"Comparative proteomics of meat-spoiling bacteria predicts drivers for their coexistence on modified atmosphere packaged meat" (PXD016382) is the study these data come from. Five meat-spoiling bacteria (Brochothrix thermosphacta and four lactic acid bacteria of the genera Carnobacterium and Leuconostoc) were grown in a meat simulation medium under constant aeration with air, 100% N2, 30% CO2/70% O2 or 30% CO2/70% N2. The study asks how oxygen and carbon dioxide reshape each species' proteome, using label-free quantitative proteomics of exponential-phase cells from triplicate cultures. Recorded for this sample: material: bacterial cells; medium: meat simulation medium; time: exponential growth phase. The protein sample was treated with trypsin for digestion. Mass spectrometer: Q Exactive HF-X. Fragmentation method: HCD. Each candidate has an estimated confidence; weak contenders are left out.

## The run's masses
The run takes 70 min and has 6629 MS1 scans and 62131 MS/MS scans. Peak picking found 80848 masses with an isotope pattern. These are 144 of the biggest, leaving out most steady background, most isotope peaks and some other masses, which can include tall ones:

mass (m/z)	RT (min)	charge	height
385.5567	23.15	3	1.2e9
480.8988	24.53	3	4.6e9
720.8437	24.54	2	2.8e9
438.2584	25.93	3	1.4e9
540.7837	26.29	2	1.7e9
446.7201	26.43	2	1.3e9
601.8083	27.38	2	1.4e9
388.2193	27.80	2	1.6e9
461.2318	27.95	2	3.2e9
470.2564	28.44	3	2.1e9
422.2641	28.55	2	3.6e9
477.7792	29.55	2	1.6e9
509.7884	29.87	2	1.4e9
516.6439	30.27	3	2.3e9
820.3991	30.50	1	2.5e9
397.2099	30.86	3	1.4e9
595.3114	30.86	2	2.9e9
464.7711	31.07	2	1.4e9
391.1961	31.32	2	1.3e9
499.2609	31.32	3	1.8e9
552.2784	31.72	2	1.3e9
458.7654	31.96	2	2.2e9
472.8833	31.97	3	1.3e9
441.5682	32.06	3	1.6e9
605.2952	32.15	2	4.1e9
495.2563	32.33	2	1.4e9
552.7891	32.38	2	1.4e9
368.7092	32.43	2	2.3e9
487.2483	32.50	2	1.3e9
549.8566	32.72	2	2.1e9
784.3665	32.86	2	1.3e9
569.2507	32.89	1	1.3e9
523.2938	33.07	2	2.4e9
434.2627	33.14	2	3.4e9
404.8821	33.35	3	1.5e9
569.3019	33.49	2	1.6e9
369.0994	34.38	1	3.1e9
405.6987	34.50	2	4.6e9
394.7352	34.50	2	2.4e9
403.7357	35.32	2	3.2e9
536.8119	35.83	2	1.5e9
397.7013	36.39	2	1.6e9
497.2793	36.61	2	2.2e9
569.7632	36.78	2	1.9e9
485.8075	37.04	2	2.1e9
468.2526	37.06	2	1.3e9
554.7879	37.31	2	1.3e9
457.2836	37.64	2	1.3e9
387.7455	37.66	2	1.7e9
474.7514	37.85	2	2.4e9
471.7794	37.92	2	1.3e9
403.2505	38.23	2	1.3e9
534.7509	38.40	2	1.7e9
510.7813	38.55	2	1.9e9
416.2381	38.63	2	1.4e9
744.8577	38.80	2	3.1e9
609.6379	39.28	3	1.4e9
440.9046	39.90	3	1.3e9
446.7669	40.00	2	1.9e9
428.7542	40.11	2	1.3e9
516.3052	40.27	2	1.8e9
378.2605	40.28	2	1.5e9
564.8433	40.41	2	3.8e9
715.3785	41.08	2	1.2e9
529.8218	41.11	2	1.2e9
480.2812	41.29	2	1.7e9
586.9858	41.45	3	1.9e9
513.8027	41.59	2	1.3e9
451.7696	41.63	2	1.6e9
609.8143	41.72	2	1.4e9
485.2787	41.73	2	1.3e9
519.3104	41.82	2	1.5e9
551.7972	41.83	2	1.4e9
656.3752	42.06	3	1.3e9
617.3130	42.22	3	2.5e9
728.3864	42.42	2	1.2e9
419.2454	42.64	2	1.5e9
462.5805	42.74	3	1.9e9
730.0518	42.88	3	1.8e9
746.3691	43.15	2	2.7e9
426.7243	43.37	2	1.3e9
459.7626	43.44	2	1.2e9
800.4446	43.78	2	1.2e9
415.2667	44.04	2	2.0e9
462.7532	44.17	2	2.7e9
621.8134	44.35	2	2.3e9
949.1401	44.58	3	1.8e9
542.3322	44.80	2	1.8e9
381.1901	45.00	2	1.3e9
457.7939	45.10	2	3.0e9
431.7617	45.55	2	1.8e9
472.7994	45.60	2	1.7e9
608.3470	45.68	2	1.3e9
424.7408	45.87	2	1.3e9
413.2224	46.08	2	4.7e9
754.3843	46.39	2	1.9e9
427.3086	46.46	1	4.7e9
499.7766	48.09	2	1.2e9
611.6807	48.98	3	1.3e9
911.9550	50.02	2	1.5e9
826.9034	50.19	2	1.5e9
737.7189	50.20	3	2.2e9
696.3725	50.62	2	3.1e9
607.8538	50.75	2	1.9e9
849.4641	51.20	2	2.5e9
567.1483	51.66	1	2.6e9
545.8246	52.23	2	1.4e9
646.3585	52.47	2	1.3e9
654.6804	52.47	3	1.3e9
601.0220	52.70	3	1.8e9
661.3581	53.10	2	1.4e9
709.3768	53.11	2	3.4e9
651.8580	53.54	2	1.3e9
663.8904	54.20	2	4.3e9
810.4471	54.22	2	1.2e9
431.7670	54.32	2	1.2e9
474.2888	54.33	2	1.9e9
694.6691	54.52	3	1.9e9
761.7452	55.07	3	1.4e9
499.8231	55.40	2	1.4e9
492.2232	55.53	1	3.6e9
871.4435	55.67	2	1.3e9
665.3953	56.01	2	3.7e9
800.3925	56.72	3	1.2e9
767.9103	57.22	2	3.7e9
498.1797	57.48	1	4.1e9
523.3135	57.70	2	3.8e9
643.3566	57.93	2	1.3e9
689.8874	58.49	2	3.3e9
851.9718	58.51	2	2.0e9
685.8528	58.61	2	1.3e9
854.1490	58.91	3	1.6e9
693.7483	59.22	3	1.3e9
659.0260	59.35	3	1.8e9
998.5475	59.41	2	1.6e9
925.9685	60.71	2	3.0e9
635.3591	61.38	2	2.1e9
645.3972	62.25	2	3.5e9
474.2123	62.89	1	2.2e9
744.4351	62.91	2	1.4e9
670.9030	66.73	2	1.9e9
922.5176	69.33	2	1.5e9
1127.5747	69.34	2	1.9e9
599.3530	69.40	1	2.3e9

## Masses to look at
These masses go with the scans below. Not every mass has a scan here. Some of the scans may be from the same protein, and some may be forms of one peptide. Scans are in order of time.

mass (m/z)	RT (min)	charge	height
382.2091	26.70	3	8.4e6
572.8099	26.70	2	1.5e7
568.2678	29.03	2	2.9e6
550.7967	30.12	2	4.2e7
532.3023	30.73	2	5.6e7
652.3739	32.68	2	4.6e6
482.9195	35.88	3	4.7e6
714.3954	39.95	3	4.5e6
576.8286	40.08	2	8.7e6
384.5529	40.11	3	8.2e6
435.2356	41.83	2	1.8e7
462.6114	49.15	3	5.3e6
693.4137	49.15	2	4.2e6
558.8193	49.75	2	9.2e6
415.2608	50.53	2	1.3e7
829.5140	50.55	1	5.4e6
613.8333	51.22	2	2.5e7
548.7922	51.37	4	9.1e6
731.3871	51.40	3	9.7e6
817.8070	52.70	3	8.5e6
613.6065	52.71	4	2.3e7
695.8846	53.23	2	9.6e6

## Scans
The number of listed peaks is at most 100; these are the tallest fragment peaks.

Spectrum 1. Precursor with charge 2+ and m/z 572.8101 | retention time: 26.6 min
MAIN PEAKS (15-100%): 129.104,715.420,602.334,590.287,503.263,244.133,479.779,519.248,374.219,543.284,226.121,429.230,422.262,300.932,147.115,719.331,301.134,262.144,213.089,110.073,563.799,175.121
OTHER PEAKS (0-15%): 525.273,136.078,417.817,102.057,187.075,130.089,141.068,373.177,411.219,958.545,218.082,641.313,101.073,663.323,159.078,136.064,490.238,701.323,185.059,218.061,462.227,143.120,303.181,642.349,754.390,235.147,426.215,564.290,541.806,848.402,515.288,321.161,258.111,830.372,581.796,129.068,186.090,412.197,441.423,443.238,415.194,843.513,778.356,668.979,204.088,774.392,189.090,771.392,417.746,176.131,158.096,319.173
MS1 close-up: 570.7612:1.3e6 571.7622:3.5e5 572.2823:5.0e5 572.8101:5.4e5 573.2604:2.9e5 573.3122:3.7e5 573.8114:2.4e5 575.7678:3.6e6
Proposed peptides:
* GEDKLVEAQR, probability 99%
From: UvrABC system protein B (uvrB, A0AAW9JXL0)
Peak annotations: 101.073 Imm-Q; 102.057 Imm-E; 158.096 y(1)-NH3; 159.078 a(2); 175.121 y(1); 187.075 b(2); 303.181 y(2); 373.177 internal EDK; 374.219 y(3); 422.262 y(7)^2+; 479.779 y(8)^2+; 503.263 y(4); 515.288 a(5); 525.273 b(5)-H2O; 543.284 b(5); 563.799 precursor-H2O^2+; 564.290 precursor-NH3^2+; 602.334 y(5); 642.349 b(6); 715.420 y(6); 771.392 b(7); 843.513 y(7); 958.545 y(8)

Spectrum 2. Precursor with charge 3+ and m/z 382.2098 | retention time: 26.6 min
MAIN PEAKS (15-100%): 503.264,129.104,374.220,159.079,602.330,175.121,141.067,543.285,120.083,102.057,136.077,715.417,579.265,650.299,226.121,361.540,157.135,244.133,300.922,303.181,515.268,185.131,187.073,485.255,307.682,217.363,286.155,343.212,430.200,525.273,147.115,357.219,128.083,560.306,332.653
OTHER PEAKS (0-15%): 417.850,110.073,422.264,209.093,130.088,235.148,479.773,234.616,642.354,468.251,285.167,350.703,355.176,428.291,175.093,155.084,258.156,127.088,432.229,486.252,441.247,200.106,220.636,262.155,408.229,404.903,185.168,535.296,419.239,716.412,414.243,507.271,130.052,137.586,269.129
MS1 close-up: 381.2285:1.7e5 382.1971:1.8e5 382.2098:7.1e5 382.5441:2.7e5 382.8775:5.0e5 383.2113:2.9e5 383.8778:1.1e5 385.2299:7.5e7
Same neutral mass as scan 1, at another charge and at about the same time. Shared peaks include scan 1's y(1), y(2), y(3), y(4), y(5), y(6), y(7)^2+ and y(8)^2+.
Proposed peptides:
* GEDKLVEAQR, probability 99%
From: UvrABC system protein B (uvrB, A0AAW9JXL0)
Peak annotations: 102.057 Imm-E; 159.079 a(2); 175.121 y(1); 187.073 b(2); 286.155 y(2)-NH3; 303.181 y(2); 357.219 internal DKL; 374.220 y(3); 422.264 y(7)^2+; 430.200 b(4); 479.773 y(8)^2+; 485.255 y(4)-H2O; 503.264 y(4); 525.273 b(5)-H2O; 535.296 y(9)-H2O^2+; 543.285 b(5); 602.330 y(5); 642.354 b(6); 715.417 y(6)

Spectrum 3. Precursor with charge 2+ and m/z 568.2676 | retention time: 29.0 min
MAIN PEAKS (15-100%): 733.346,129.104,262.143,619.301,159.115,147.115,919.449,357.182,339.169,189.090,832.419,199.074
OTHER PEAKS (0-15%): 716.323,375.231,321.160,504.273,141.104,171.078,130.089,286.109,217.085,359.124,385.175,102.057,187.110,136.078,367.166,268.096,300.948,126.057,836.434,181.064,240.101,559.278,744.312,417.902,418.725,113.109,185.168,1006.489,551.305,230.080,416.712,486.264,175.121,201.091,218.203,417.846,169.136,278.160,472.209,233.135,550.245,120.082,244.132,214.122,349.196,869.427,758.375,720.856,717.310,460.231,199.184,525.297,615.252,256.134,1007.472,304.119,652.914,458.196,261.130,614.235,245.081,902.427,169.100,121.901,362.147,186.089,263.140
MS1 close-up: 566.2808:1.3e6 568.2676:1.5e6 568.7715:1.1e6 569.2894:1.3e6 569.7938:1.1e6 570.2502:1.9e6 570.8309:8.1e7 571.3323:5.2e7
Proposed peptides:
* ESSVNDEIDK, probability 99%
From: UvrABC system protein B (uvrB, A0AAW9JXL0)
Peak annotations: 102.057 a(1); 129.104 y(1)-H2O; 130.089 y(1)-NH3; 147.115 y(1); 159.115 internal SV-CO; 169.100 internal SV-H2O; 187.110 internal SV; 189.090 a(2); 199.074 b(2)-H2O; 214.122 internal VN; 217.085 b(2); 230.080 internal ND; 244.132 y(2)-H2O; 245.081 internal DE; 262.143 y(2); 286.109 b(3)-H2O; 304.119 b(3); 359.124 internal NDE; 375.231 y(3); 385.175 b(4)-H2O; 416.712 y(7)^2+; 458.196 internal VNDE; 460.231 y(8)^2+; 472.209 internal NDEI; 486.264 y(4)-H2O; 504.273 y(4); 619.301 y(5); 716.323 y(6)-NH3; 733.346 y(6); 832.419 y(7); 902.427 y(8)-NH3; 919.449 y(8); 1006.489 y(9)

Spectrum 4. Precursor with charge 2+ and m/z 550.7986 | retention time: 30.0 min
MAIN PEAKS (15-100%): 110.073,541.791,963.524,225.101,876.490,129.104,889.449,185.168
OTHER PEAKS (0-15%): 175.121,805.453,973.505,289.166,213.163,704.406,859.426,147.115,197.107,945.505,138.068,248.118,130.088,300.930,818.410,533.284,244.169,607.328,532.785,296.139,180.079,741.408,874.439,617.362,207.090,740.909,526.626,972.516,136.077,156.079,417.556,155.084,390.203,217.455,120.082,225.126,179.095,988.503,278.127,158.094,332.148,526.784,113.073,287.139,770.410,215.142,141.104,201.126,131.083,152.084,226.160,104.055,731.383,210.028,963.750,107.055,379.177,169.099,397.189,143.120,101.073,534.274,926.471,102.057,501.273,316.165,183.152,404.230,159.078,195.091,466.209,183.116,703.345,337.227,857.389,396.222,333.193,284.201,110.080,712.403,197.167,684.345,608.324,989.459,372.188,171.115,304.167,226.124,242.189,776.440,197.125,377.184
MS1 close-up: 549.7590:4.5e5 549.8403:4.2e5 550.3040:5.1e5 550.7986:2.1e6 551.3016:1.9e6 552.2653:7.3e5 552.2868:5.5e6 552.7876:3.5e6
Proposed peptides:
* HSATSSLIER, probability 99%
From: UvrABC system protein B (uvrB, A0AAW9JXL0)
Peak annotations: 102.057 Imm-E; 110.073 Imm-H; 131.083 internal SA-CO; 158.094 y(1)-NH3; 159.078 internal SA; 175.121 y(1); 183.116 internal SL-H2O; 197.107 a(2); 201.126 internal SL; 207.090 b(2)-H2O; 225.101 b(2); 278.127 b(3)-H2O; 287.139 y(2)-NH3; 296.139 b(3); 304.167 y(2); 379.177 b(4)-H2O; 397.189 b(4); 466.209 b(5)-H2O; 541.791 precursor-H2O^2+; 684.345 b(7); 704.406 y(6); 805.453 y(7); 876.490 y(8); 926.471 b(9); 945.505 y(9)-H2O; 963.524 y(9)

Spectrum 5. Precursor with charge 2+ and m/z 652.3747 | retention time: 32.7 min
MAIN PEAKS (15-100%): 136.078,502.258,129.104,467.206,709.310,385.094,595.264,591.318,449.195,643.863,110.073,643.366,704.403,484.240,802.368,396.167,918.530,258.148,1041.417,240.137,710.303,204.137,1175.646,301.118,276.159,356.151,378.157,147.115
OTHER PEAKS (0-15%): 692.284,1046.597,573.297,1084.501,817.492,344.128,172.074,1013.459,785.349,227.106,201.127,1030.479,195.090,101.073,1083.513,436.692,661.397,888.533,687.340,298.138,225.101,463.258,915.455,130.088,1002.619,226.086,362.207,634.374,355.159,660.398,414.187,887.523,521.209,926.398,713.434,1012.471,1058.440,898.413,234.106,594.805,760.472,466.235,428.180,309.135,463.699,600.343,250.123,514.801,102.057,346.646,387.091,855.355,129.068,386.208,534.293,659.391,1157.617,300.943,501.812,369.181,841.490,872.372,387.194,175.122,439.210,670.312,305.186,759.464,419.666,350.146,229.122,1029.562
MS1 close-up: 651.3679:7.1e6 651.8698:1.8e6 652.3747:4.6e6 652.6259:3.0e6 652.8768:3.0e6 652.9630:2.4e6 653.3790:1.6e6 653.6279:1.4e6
Proposed peptides:
* KEQTLLGATGTGK, probability 99%
From: UvrABC system protein B (uvrB, A0AAW9JXL0)
Peak annotations: 101.073 Imm-Q; 102.057 Imm-E; 129.104 y(1)-H2O; 130.088 y(1)-NH3; 147.115 y(1); 204.137 y(2); 240.137 b(2)-H2O; 258.148 b(2); 305.186 y(3); 362.207 y(4); 369.181 b(3)-NH3; 386.208 b(3); 463.258 y(5); 514.801 y(11)-H2O^2+; 534.293 y(6); 591.318 y(7); 600.343 b(5); 643.366 precursor-H2O^2+; 643.863 precursor-NH3^2+; 704.403 y(8); 713.434 b(6); 817.492 y(9); 841.490 b(8); 918.530 y(10); 1029.562 y(11)-NH3; 1046.597 y(11); 1175.646 y(12)

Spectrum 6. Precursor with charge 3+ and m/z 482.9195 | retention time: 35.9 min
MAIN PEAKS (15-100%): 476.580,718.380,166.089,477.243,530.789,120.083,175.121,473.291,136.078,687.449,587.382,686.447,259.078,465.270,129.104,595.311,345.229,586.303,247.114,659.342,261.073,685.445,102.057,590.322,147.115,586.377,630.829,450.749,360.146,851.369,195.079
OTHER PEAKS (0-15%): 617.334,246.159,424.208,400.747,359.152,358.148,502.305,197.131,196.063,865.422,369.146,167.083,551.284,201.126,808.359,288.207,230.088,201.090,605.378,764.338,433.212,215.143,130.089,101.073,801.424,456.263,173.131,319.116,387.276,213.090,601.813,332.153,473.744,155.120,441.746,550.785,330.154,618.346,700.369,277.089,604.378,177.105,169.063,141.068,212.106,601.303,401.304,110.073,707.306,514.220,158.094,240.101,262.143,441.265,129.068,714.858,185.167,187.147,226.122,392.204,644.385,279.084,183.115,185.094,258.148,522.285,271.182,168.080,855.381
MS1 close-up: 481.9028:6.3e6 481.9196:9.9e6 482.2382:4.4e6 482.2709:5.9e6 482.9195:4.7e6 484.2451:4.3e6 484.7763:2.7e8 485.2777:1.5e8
Proposed peptides:
* QGAEMERNELLR isolated at M+1, probability 99%
From: UvrABC system protein B (uvrB, A0AAW9JXL0)
Peak annotations: 101.073 a(1); 102.057 Imm-E; 158.094 a(2); 168.080 b(2)-H2O; 169.063 b(2)-NH3; 175.121 y(1); 240.101 b(3)-NH3; 271.182 y(2)-NH3; 288.207 y(2); 369.146 b(4)-NH3; 400.747 y(6)^2+; 456.263 y(7)-H2O^2+; 465.270 y(7)^2+; 476.580 precursor-H2O^3+; 514.220 b(9)-H2O^2+; 530.789 y(8)^2+; 586.303 y(9)-H2O^2+; 595.311 y(9)^2+; 630.829 y(10)^2+; 644.385 y(5); 659.342 y(11)^2+

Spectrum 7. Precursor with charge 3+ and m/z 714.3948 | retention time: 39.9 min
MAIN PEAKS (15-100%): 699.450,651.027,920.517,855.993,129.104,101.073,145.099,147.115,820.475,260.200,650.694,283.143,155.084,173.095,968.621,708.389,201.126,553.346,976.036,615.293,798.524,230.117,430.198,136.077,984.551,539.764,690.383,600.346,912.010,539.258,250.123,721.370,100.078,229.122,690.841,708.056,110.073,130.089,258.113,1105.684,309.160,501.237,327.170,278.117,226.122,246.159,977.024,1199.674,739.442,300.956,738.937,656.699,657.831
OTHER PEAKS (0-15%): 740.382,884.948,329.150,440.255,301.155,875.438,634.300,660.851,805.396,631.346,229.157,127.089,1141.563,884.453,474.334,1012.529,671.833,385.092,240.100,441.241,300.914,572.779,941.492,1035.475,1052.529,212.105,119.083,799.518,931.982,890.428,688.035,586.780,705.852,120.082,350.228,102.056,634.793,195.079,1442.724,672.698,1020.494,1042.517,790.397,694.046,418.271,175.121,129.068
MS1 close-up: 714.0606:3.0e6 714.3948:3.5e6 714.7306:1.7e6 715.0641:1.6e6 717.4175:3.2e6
Proposed peptides:
* ATQEAYNKEHGIVPQTIIK isolated at M+1, probability 99%
From: UvrABC system protein B (uvrB, A0AAW9JXL0)
Peak annotations: 101.073 Imm-Q; 102.056 Imm-E; 110.073 Imm-H; 129.104 y(1)-H2O; 130.089 y(1)-NH3; 136.077 Imm-Y; 145.099 a(2); 147.115 y(1); 155.084 b(2)-H2O; 173.095 b(2); 212.105 internal TQ-H2O; 226.122 internal PQ; 229.157 y(4)-NH3^2+; 230.117 internal TQ; 240.100 internal QE-H2O; 250.123 internal YN-CO; 258.113 internal QE; 260.200 y(2); 278.117 internal YN; 283.143 b(3)-H2O; 301.155 b(3); 309.160 internal PQT-H2O; 327.170 internal PQT; 329.150 internal QEA; 350.228 y(6)^2+; 430.198 b(4); 440.255 internal PQTI; 474.334 y(4); 501.237 b(5); 553.346 y(10)^2+; 586.780 b(10)^2+; 615.293 b(11)^2+; 656.699 y(17)^3+; 671.833 b(12)^2+; 690.383 y(18)^3+; 699.450 y(6); 708.056 precursor-H2O^3+; 708.389 precursor-NH3^3+; 721.370 b(13)^2+; 738.937 y(13)^2+; 739.442 y(13)^2+ isotope; 798.524 y(7); 820.475 y(14)^2+; 855.993 y(15)^2+; 875.438 b(16)-H2O^2+; 884.453 b(16)^2+; 884.948 b(16)^2+ isotope; 912.010 y(16)-NH3^2+; 920.517 y(16)^2+; 931.982 b(17)-H2O^2+; 968.621 y(9); 976.036 y(17)-NH3^2+; 984.551 y(17)^2+; 1035.475 b(9); 1105.684 y(10)

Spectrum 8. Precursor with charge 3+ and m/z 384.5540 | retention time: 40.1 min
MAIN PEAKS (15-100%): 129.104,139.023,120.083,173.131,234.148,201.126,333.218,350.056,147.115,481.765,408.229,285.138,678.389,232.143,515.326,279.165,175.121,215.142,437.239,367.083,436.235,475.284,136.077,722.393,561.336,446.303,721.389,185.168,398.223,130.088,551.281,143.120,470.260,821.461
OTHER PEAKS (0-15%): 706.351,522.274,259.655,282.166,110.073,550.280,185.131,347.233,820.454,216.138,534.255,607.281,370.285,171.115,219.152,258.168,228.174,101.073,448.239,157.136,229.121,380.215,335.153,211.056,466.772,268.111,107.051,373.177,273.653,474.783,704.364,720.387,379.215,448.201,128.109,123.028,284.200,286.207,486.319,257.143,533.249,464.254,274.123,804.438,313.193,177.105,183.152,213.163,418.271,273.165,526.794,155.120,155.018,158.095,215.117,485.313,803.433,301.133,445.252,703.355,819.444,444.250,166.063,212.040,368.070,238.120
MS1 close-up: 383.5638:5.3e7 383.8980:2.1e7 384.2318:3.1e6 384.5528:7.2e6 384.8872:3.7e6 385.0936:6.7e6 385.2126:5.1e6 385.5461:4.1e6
Proposed peptides:
* VKDTFDLVSK, probability 99%
From: UvrABC system protein B (uvrB, A0AAW9JXL0)
Peak annotations: 120.083 Imm-F; 129.104 y(1)-H2O; 130.088 y(1)-NH3; 147.115 y(1); 215.142 y(4)-NH3^2+; 216.138 y(2)-H2O; 228.174 b(2); 234.148 y(2); 333.218 y(3); 444.250 b(4); 446.303 y(4); 526.794 y(9)^2+; 561.336 y(5); 706.351 b(6)
Further peaks fit a co-eluting peptide: TVKVGINGFGR, charge 3, m/z 383.23; its peaks: 175.121 y(1); 201.126 b(2); 232.143 y(2); 379.215 y(3); 436.235 y(4); 485.313 b(5); 550.280 y(5); 720.387 y(7)

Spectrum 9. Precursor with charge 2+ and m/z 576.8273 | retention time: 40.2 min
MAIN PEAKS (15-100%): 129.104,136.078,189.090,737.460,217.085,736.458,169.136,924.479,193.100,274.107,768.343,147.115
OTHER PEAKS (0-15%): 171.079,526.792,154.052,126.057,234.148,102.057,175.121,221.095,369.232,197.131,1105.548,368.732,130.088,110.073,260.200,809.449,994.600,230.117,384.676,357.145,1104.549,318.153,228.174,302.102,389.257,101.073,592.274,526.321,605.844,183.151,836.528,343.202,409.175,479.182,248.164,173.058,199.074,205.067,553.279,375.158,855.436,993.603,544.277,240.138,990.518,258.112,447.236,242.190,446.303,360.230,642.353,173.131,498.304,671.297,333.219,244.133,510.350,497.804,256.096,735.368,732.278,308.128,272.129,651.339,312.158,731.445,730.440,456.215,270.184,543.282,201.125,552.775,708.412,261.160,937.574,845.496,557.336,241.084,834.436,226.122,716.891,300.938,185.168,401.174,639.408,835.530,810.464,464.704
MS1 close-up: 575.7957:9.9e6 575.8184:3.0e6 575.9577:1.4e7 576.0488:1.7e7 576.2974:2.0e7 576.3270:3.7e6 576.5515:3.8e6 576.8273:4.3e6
Proposed peptides:
* VKDTFDLVSK isolated at M+1, probability 90%
From: UvrABC system protein B (uvrB, A0AAW9JXL0)
Peak annotations: 129.104 y(1)-H2O; 130.088 y(1)-NH3; 147.115 y(1); 228.174 b(2); 234.148 y(2); 333.219 y(3); 343.202 b(3); 446.303 y(4); 526.792 y(9)^2+; 809.449 y(7); 924.479 y(8)

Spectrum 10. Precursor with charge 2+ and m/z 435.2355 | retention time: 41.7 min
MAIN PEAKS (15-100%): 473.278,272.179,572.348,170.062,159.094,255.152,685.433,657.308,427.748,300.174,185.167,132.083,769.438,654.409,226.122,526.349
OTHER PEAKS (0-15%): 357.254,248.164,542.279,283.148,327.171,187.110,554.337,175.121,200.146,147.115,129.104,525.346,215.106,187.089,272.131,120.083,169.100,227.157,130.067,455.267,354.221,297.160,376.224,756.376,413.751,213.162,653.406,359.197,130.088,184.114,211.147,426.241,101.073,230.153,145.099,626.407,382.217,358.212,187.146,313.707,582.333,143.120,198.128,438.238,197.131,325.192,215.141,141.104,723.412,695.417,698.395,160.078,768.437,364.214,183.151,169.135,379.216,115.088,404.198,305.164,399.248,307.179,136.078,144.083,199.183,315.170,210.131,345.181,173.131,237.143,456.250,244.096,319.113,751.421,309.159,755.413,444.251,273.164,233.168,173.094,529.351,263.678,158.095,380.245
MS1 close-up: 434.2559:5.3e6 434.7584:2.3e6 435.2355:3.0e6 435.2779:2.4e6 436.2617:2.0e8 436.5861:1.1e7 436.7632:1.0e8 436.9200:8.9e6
Proposed peptides:
* LVDYGFR, probability 90%
From: UvrABC system protein B (uvrB, A0AAW9JXL0)
Peak annotations: 120.083 Imm-F; 136.078 Imm-Y; 158.095 y(1)-NH3; 175.121 y(1); 185.167 a(2); 213.162 b(2); 305.164 y(2)-NH3; 379.216 y(3); 542.279 y(4); 657.308 y(5); 756.376 y(6)

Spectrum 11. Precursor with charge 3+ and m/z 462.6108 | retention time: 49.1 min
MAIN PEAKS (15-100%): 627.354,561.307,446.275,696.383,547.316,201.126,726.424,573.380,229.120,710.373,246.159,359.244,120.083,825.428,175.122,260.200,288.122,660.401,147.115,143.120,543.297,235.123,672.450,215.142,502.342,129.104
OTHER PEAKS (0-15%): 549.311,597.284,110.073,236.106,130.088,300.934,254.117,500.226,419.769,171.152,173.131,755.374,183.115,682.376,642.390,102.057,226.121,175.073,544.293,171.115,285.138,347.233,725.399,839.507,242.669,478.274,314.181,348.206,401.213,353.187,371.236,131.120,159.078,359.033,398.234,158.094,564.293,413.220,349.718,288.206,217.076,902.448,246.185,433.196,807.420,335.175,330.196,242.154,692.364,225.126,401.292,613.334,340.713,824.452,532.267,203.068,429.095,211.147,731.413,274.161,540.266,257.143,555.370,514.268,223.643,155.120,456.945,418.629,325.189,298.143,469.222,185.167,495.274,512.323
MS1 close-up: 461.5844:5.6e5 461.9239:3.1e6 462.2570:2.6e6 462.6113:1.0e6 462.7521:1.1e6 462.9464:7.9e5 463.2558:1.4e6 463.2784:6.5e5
Proposed peptides:
* IREIDVLTGEIK, probability 99%
From: UvrABC system protein B (uvrB, A0AAW9JXL0)
Peak annotations: 102.057 Imm-E; 129.104 y(1)-H2O; 130.088 y(1)-NH3; 147.115 y(1); 260.200 y(2); 274.161 y(5)^2+; 288.122 internal TGE; 314.181 b(5)^2+; 371.236 y(3)-H2O; 512.323 b(4); 514.268 internal REID; 547.316 y(5); 627.354 b(5); 642.390 y(6)-H2O; 660.401 y(6); 726.424 b(6); 839.507 b(7)
Further peaks fit a co-eluting peptide: VEFAMTVK, charge 2, m/z 462.75; its peaks: 229.120 b(2); 246.185 y(2); 347.233 y(3); 478.274 y(4); 549.311 y(5); 696.383 y(6); 825.428 y(7)

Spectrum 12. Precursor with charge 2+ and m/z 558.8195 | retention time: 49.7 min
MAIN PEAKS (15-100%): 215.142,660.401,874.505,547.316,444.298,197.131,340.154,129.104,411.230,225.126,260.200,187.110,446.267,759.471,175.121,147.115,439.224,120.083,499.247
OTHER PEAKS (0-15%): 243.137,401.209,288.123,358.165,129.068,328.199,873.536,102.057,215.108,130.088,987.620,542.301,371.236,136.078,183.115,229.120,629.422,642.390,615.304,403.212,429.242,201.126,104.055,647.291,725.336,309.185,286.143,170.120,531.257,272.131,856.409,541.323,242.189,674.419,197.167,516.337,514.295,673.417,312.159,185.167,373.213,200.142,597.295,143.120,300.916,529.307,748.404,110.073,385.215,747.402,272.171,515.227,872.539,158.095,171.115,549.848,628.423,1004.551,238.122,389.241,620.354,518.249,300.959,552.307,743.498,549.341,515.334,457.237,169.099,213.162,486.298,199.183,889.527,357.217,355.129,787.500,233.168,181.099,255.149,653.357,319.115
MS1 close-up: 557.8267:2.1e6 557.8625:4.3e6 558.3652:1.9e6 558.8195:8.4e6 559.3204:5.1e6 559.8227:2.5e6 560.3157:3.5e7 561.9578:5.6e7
Against scan 11, the neutral mass is about 269.19 Da lighter. The peaks in common include that scan's y(1), y(2), y(5) and y(6). Moved by the same mass: scan 11's b(4) to 243.137 (b(2) here), b(5) to 358.165 (b(3) here), b(6) to 457.237 (b(4) here).
Proposed peptides:
* EIDVLTGEIK, probability 99%
From: UvrABC system protein B (uvrB, A0AAW9JXL0)
Peak annotations: 102.057 a(1); 129.104 y(1)-H2O; 130.088 y(1)-NH3; 147.115 y(1); 185.167 internal VL-CO; 213.162 internal VL; 215.142 a(2); 225.126 b(2)-H2O; 242.189 y(2)-H2O; 243.137 b(2); 260.200 y(2); 288.123 internal TGE; 340.154 b(3)-H2O; 358.165 b(3); 371.236 y(3)-H2O; 389.241 y(3); 401.209 internal LTGE; 429.242 y(4)-NH3; 439.224 b(4)-H2O; 446.267 y(4); 457.237 b(4); 529.307 y(5)-H2O; 547.316 y(5); 552.307 b(5)-H2O; 642.390 y(6)-H2O; 653.357 b(6)-H2O; 660.401 y(6); 759.471 y(7); 874.505 y(8)
Further peaks fit a co-eluting peptide: IDGLVIMTQK, charge 2, m/z 559.33; its peaks: 229.120 b(2); 286.143 b(3); 620.354 y(5); 889.527 y(8); 1004.551 y(9)

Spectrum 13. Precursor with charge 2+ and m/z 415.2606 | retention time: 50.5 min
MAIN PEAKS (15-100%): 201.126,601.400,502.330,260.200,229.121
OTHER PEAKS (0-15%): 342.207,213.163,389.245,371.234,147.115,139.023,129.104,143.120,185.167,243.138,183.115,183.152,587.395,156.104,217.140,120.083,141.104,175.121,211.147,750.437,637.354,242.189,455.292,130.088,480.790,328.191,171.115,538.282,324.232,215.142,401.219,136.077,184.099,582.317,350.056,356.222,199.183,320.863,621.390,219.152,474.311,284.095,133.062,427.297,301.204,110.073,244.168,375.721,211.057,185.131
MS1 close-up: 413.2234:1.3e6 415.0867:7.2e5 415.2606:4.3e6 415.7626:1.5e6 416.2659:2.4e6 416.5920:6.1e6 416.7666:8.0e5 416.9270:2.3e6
Proposed peptides:
* DIVLELK, probability 95%
From: UvrABC system protein B (uvrB, A0AAW9JXL0)
Peak annotations: 129.104 y(1)-H2O; 130.088 y(1)-NH3; 147.115 y(1); 185.167 internal IV-CO; 201.126 a(2); 213.163 internal IV; 215.142 internal LE-CO; 229.121 b(2); 242.189 y(2)-H2O; 243.138 internal LE; 260.200 y(2); 301.204 y(5)^2+; 328.191 b(3); 342.207 internal VLE; 356.222 internal LEL; 371.234 y(3)-H2O; 389.245 y(3); 455.292 internal IVLE; 502.330 y(4); 601.400 y(5)

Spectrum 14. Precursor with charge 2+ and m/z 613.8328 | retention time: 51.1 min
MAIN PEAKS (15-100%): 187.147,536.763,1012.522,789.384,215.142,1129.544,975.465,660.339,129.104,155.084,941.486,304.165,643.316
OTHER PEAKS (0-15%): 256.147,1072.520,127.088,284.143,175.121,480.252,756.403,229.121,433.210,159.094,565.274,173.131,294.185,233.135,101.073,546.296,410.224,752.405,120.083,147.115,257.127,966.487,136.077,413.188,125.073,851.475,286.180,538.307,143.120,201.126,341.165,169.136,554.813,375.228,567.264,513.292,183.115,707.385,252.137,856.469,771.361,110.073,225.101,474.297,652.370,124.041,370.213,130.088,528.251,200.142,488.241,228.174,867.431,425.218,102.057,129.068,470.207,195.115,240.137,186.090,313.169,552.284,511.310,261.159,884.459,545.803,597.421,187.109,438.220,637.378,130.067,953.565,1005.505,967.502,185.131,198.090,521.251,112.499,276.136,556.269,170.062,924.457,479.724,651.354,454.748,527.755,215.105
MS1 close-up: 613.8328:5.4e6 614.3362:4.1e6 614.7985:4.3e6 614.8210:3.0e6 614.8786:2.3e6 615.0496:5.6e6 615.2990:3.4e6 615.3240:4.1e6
Proposed peptides:
* TLAGQLYGEFK, probability 99%
From: UvrABC system protein B (uvrB, A0AAW9JXL0)
Peak annotations: 101.073 Imm-Q; 102.057 Imm-E; 120.083 Imm-F; 129.104 y(1)-H2O; 130.088 y(1)-NH3; 136.077 Imm-Y; 147.115 y(1); 187.147 a(2); 215.142 b(2); 257.127 internal AGQ; 286.180 b(3); 294.185 y(2); 370.213 internal LAGQ; 480.252 y(4); 643.316 y(5); 756.403 y(6); 867.431 y(7)-NH3; 884.459 y(7); 924.457 y(8)-NH3; 941.486 y(8); 1012.522 y(9)

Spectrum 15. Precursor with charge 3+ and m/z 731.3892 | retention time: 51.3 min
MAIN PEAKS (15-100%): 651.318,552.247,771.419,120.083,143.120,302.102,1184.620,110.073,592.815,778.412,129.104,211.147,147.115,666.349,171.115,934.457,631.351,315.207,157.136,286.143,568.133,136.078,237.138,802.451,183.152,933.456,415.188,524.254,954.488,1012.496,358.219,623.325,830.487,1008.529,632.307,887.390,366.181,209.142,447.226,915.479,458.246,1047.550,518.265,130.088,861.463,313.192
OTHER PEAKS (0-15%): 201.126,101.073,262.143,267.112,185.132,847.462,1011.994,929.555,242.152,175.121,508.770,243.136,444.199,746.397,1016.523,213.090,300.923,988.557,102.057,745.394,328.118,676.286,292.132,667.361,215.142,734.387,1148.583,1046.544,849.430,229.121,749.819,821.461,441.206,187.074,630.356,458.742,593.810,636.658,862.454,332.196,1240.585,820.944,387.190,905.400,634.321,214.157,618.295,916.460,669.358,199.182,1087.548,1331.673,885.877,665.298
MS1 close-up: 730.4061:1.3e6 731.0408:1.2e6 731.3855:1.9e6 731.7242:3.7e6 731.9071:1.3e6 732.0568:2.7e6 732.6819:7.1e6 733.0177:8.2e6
Proposed peptides:
* ADVEHVPIFPATHFIANADK, probability 99%
From: UvrABC system protein B (uvrB, A0AAW9JXL0)
Peak annotations: 102.057 Imm-E; 110.073 Imm-H; 120.083 Imm-F; 129.104 y(1)-H2O; 130.088 y(1)-NH3; 147.115 y(1); 157.136 internal IA-CO; 183.152 internal PI-CO; 185.132 internal IA; 187.074 b(2); 201.126 internal VE-CO; 209.142 internal HV-CO; 211.147 internal PI; 229.121 internal VE; 237.138 internal HV; 262.143 y(2); 267.112 internal EH; 286.143 b(3); 358.219 internal PIF; 366.181 internal VEH; 387.190 a(4); 415.188 b(4); 447.226 y(4); 458.246 y(8)^2+; 508.770 y(9)^2+; 518.265 y(5); 524.254 a(5); 552.247 b(5); 592.815 y(11)^2+; 623.325 a(6); 631.351 y(6); 651.318 b(6); 666.349 y(12)^2+; 667.361 internal PATHFI; 771.419 y(14)^2+; 778.412 y(7); 820.944 y(15)^2+; 861.463 b(8); 915.479 y(8); 1008.529 b(9); 1016.523 y(9); 1184.620 y(11)

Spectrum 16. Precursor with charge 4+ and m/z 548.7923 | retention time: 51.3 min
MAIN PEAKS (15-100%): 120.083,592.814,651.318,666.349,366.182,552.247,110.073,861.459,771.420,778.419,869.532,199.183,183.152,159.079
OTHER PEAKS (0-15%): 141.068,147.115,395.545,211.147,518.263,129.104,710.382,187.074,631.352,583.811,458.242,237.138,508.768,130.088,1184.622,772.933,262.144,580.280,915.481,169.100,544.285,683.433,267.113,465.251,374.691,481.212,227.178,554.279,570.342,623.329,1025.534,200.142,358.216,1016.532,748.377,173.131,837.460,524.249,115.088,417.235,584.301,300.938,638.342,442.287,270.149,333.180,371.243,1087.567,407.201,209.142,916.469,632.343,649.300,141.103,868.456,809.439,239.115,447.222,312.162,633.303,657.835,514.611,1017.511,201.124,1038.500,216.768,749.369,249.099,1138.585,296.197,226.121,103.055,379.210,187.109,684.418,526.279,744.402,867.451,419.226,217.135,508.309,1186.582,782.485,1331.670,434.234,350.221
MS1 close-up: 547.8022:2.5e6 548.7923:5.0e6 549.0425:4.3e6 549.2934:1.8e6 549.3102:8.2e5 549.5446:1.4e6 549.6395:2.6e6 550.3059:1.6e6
The same neutral mass as scan 15, in a different charge state and at about the same time. The peaks in common include scan 15's y(8), y(8)^2+, y(9), y(9)^2+, y(11), y(11)^2+, y(12)^2+ and y(14)^2+.
Proposed peptides:
* ADVEHVPIFPATHFIANADK, probability 99%
From: UvrABC system protein B (uvrB, A0AAW9JXL0)
Peak annotations: 110.073 Imm-H; 120.083 Imm-F; 129.104 y(1)-H2O; 130.088 y(1)-NH3; 141.103 internal PA-CO; 147.115 y(1); 159.079 a(2); 169.100 internal PA; 183.152 internal PI-CO; 187.074 b(2); 209.142 internal HV-CO; 211.147 internal PI; 237.138 internal HV; 239.115 internal TH; 249.099 internal EH-H2O; 262.144 y(2); 267.113 internal EH; 270.149 internal PAT; 333.180 y(3); 358.216 internal PIF; 366.182 internal VEH; 374.691 b(7)^2+; 395.545 y(11)^3+; 447.222 y(4); 458.242 y(8)^2+; 465.251 internal VEHV; 481.212 internal DVEH; 508.768 y(9)^2+; 514.611 y(14)^3+; 518.263 y(5); 524.249 a(5); 544.285 y(10)^2+; 552.247 b(5); 554.279 internal PATHF; 583.811 y(11)-H2O^2+; 584.301 y(11)-NH3^2+; 592.814 y(11)^2+; 631.352 y(6); 633.303 b(6)-H2O; 651.318 b(6); 657.835 y(12)-NH3^2+; 666.349 y(12)^2+; 748.377 b(7); 771.420 y(14)^2+; 778.419 y(7); 861.459 b(8); 915.481 y(8); 1016.532 y(9); 1087.567 y(10); 1184.622 y(11)
Further peaks fit a co-eluting peptide: TGLVHISEVSDTFIK, charge 3, m/z 549.30; its peaks: 710.382 y(6); 837.460 b(8); 1025.534 y(9); 1138.585 b(11)

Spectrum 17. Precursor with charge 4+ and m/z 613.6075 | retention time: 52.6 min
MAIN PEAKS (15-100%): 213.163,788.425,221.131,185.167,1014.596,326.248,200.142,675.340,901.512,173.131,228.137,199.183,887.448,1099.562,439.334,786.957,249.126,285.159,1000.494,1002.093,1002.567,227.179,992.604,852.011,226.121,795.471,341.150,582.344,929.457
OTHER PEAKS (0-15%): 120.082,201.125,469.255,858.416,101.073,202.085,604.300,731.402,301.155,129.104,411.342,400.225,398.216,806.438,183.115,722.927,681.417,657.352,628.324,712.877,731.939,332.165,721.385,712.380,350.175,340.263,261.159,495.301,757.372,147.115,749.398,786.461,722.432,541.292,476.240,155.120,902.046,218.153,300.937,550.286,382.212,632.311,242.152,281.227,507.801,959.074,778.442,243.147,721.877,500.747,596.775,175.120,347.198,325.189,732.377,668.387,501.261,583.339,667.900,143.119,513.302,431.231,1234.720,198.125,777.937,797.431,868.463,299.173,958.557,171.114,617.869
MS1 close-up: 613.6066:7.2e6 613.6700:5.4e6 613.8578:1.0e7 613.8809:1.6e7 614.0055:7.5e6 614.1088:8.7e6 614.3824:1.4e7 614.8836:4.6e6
Proposed peptides:
* TFTVSNVIQQVNKPTLVIAHNK, probability 99%
From: UvrABC system protein B (uvrB, A0AAW9JXL0)
Peak annotations: 101.073 Imm-Q; 120.082 Imm-F; 129.104 y(1)-H2O; 147.115 y(1); 221.131 a(2); 243.147 y(2)-H2O; 249.126 b(2); 261.159 y(2); 301.155 internal VSN; 332.165 b(3)-H2O; 350.175 b(3); 398.216 y(3); 400.225 internal VSNV; 431.231 b(4)-H2O; 469.255 y(4); 582.344 y(5); 617.869 y(11)^2+; 632.311 b(6)-H2O; 668.387 y(18)^3+; 681.417 y(6); 721.385 b(13)-H2O^2+; 721.877 b(13)-NH3^2+; 722.432 y(13)-H2O^2+; 722.927 y(13)-NH3^2+; 732.377 b(7)-NH3; 749.398 b(7); 786.461 y(14)-H2O^2+; 786.957 y(14)-NH3^2+; 795.471 y(14)^2+; 852.011 y(15)^2+; 958.557 y(17)^2+; 992.604 y(9); 1002.093 y(18)^2+; 1234.720 y(11)
Further peaks fit a co-eluting peptide: LVLILAQEEAK, charge 2, m/z 613.88; its peaks: 213.163 b(2); 218.153 y(2); 326.248 b(3); 347.198 y(3); 439.334 b(4); 476.240 y(4); 604.300 y(5); 675.340 y(6); 788.425 y(7); 901.512 y(8); 1014.596 y(9)

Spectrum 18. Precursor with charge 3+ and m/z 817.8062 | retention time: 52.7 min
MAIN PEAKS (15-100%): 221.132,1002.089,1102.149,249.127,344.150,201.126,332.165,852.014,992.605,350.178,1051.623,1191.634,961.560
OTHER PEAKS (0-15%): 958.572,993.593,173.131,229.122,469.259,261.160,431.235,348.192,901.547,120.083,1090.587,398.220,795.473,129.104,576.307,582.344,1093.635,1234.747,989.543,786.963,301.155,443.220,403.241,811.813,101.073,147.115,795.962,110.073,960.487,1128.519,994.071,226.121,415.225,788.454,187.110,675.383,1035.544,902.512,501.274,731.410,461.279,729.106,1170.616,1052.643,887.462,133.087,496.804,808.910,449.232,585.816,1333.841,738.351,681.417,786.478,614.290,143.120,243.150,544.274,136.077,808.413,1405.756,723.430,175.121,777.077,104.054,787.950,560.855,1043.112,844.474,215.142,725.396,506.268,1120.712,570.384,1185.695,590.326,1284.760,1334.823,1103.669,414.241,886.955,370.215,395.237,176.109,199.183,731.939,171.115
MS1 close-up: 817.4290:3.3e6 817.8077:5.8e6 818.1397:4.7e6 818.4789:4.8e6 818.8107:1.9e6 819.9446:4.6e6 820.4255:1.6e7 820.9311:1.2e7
Same neutral mass as scan 17, at another charge and at about the same time. The peaks in common include that scan's y(5), y(6), y(9), y(11), y(14)^2+, y(15)^2+, y(17)^2+ and y(18)^2+.
Proposed peptides:
* TFTVSNVIQQVNKPTLVIAHNK, probability 99%
From: UvrABC system protein B (uvrB, A0AAW9JXL0)
Peak annotations: 101.073 Imm-Q; 110.073 Imm-H; 120.083 Imm-F; 129.104 y(1)-H2O; 147.115 y(1); 173.131 internal TV-CO; 187.110 internal VS; 201.126 internal TV; 215.142 internal TL; 221.132 a(2); 243.150 y(2)-H2O; 249.127 b(2); 261.160 y(2); 301.155 internal VSN; 332.165 b(3)-H2O; 350.178 b(3); 370.215 internal IQQ; 398.220 y(3); 414.241 internal SNVI; 431.235 b(4)-H2O; 469.259 y(4); 496.804 y(9)^2+; 560.855 y(10)^2+; 582.344 y(5); 681.417 y(6); 786.963 y(14)-NH3^2+; 795.473 y(14)^2+; 811.813 precursor-H2O^3+; 844.474 b(8)-H2O; 852.014 y(15)^2+; 901.547 y(16)^2+; 958.572 y(17)^2+; 992.605 y(9); 1002.089 y(18)^2+; 1043.112 y(19)-NH3^2+; 1051.623 y(19)^2+; 1093.635 y(20)-NH3^2+; 1102.149 y(20)^2+; 1103.669 y(10)-NH3; 1120.712 y(10); 1234.747 y(11)
Further peaks fit a co-eluting peptide: DIDVTTSNLVDISNK, charge 2, m/z 817.43; its peaks: 229.122 b(2); 344.150 b(3); 348.192 y(3); 443.220 b(4); 461.279 y(4); 576.307 y(5); 902.512 y(8); 989.543 y(9); 1090.587 y(10); 1191.634 y(11)

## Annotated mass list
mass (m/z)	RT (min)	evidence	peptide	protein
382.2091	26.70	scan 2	GEDKLVEAQR	uvrB
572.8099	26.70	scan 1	GEDKLVEAQR	uvrB
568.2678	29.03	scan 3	ESSVNDEIDK	uvrB
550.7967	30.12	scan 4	HSATSSLIER	uvrB
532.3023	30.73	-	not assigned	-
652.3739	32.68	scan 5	KEQTLLGATGTGK	uvrB
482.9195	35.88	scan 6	QGAEMERNELLR isolated at M+1	uvrB
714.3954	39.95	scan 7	ATQEAYNKEHGIVPQTIIK isolated at M+1	uvrB
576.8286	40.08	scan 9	VKDTFDLVSK isolated at M+1	uvrB
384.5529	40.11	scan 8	VKDTFDLVSK	uvrB
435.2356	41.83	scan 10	LVDYGFR	uvrB
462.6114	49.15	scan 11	IREIDVLTGEIK	uvrB
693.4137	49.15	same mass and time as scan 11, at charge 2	IREIDVLTGEIK	uvrB
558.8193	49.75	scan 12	EIDVLTGEIK	uvrB
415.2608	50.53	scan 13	DIVLELK	uvrB
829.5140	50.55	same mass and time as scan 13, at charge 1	DIVLELK	uvrB
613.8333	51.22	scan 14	TLAGQLYGEFK	uvrB
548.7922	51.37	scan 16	ADVEHVPIFPATHFIANADK	uvrB
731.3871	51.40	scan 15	ADVEHVPIFPATHFIANADK	uvrB
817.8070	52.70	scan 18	TFTVSNVIQQVNKPTLVIAHNK	uvrB
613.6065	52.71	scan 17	TFTVSNVIQQVNKPTLVIAHNK	uvrB
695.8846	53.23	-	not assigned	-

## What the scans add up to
- Scans 1, 2, 3, 4, 5, 6, 7, 8, 9, 10, 11, 12, 13, 14, 15, 16, 17 and 18: 14 peptides of UvrABC system protein B (uvrB, A0AAW9JXL0). These scans cover residues 2-11, 34-79, 113-122, 125-134, 164-175, 225-256, 277-286, 362-368, 573-591 and 652-658 of its 660 residues.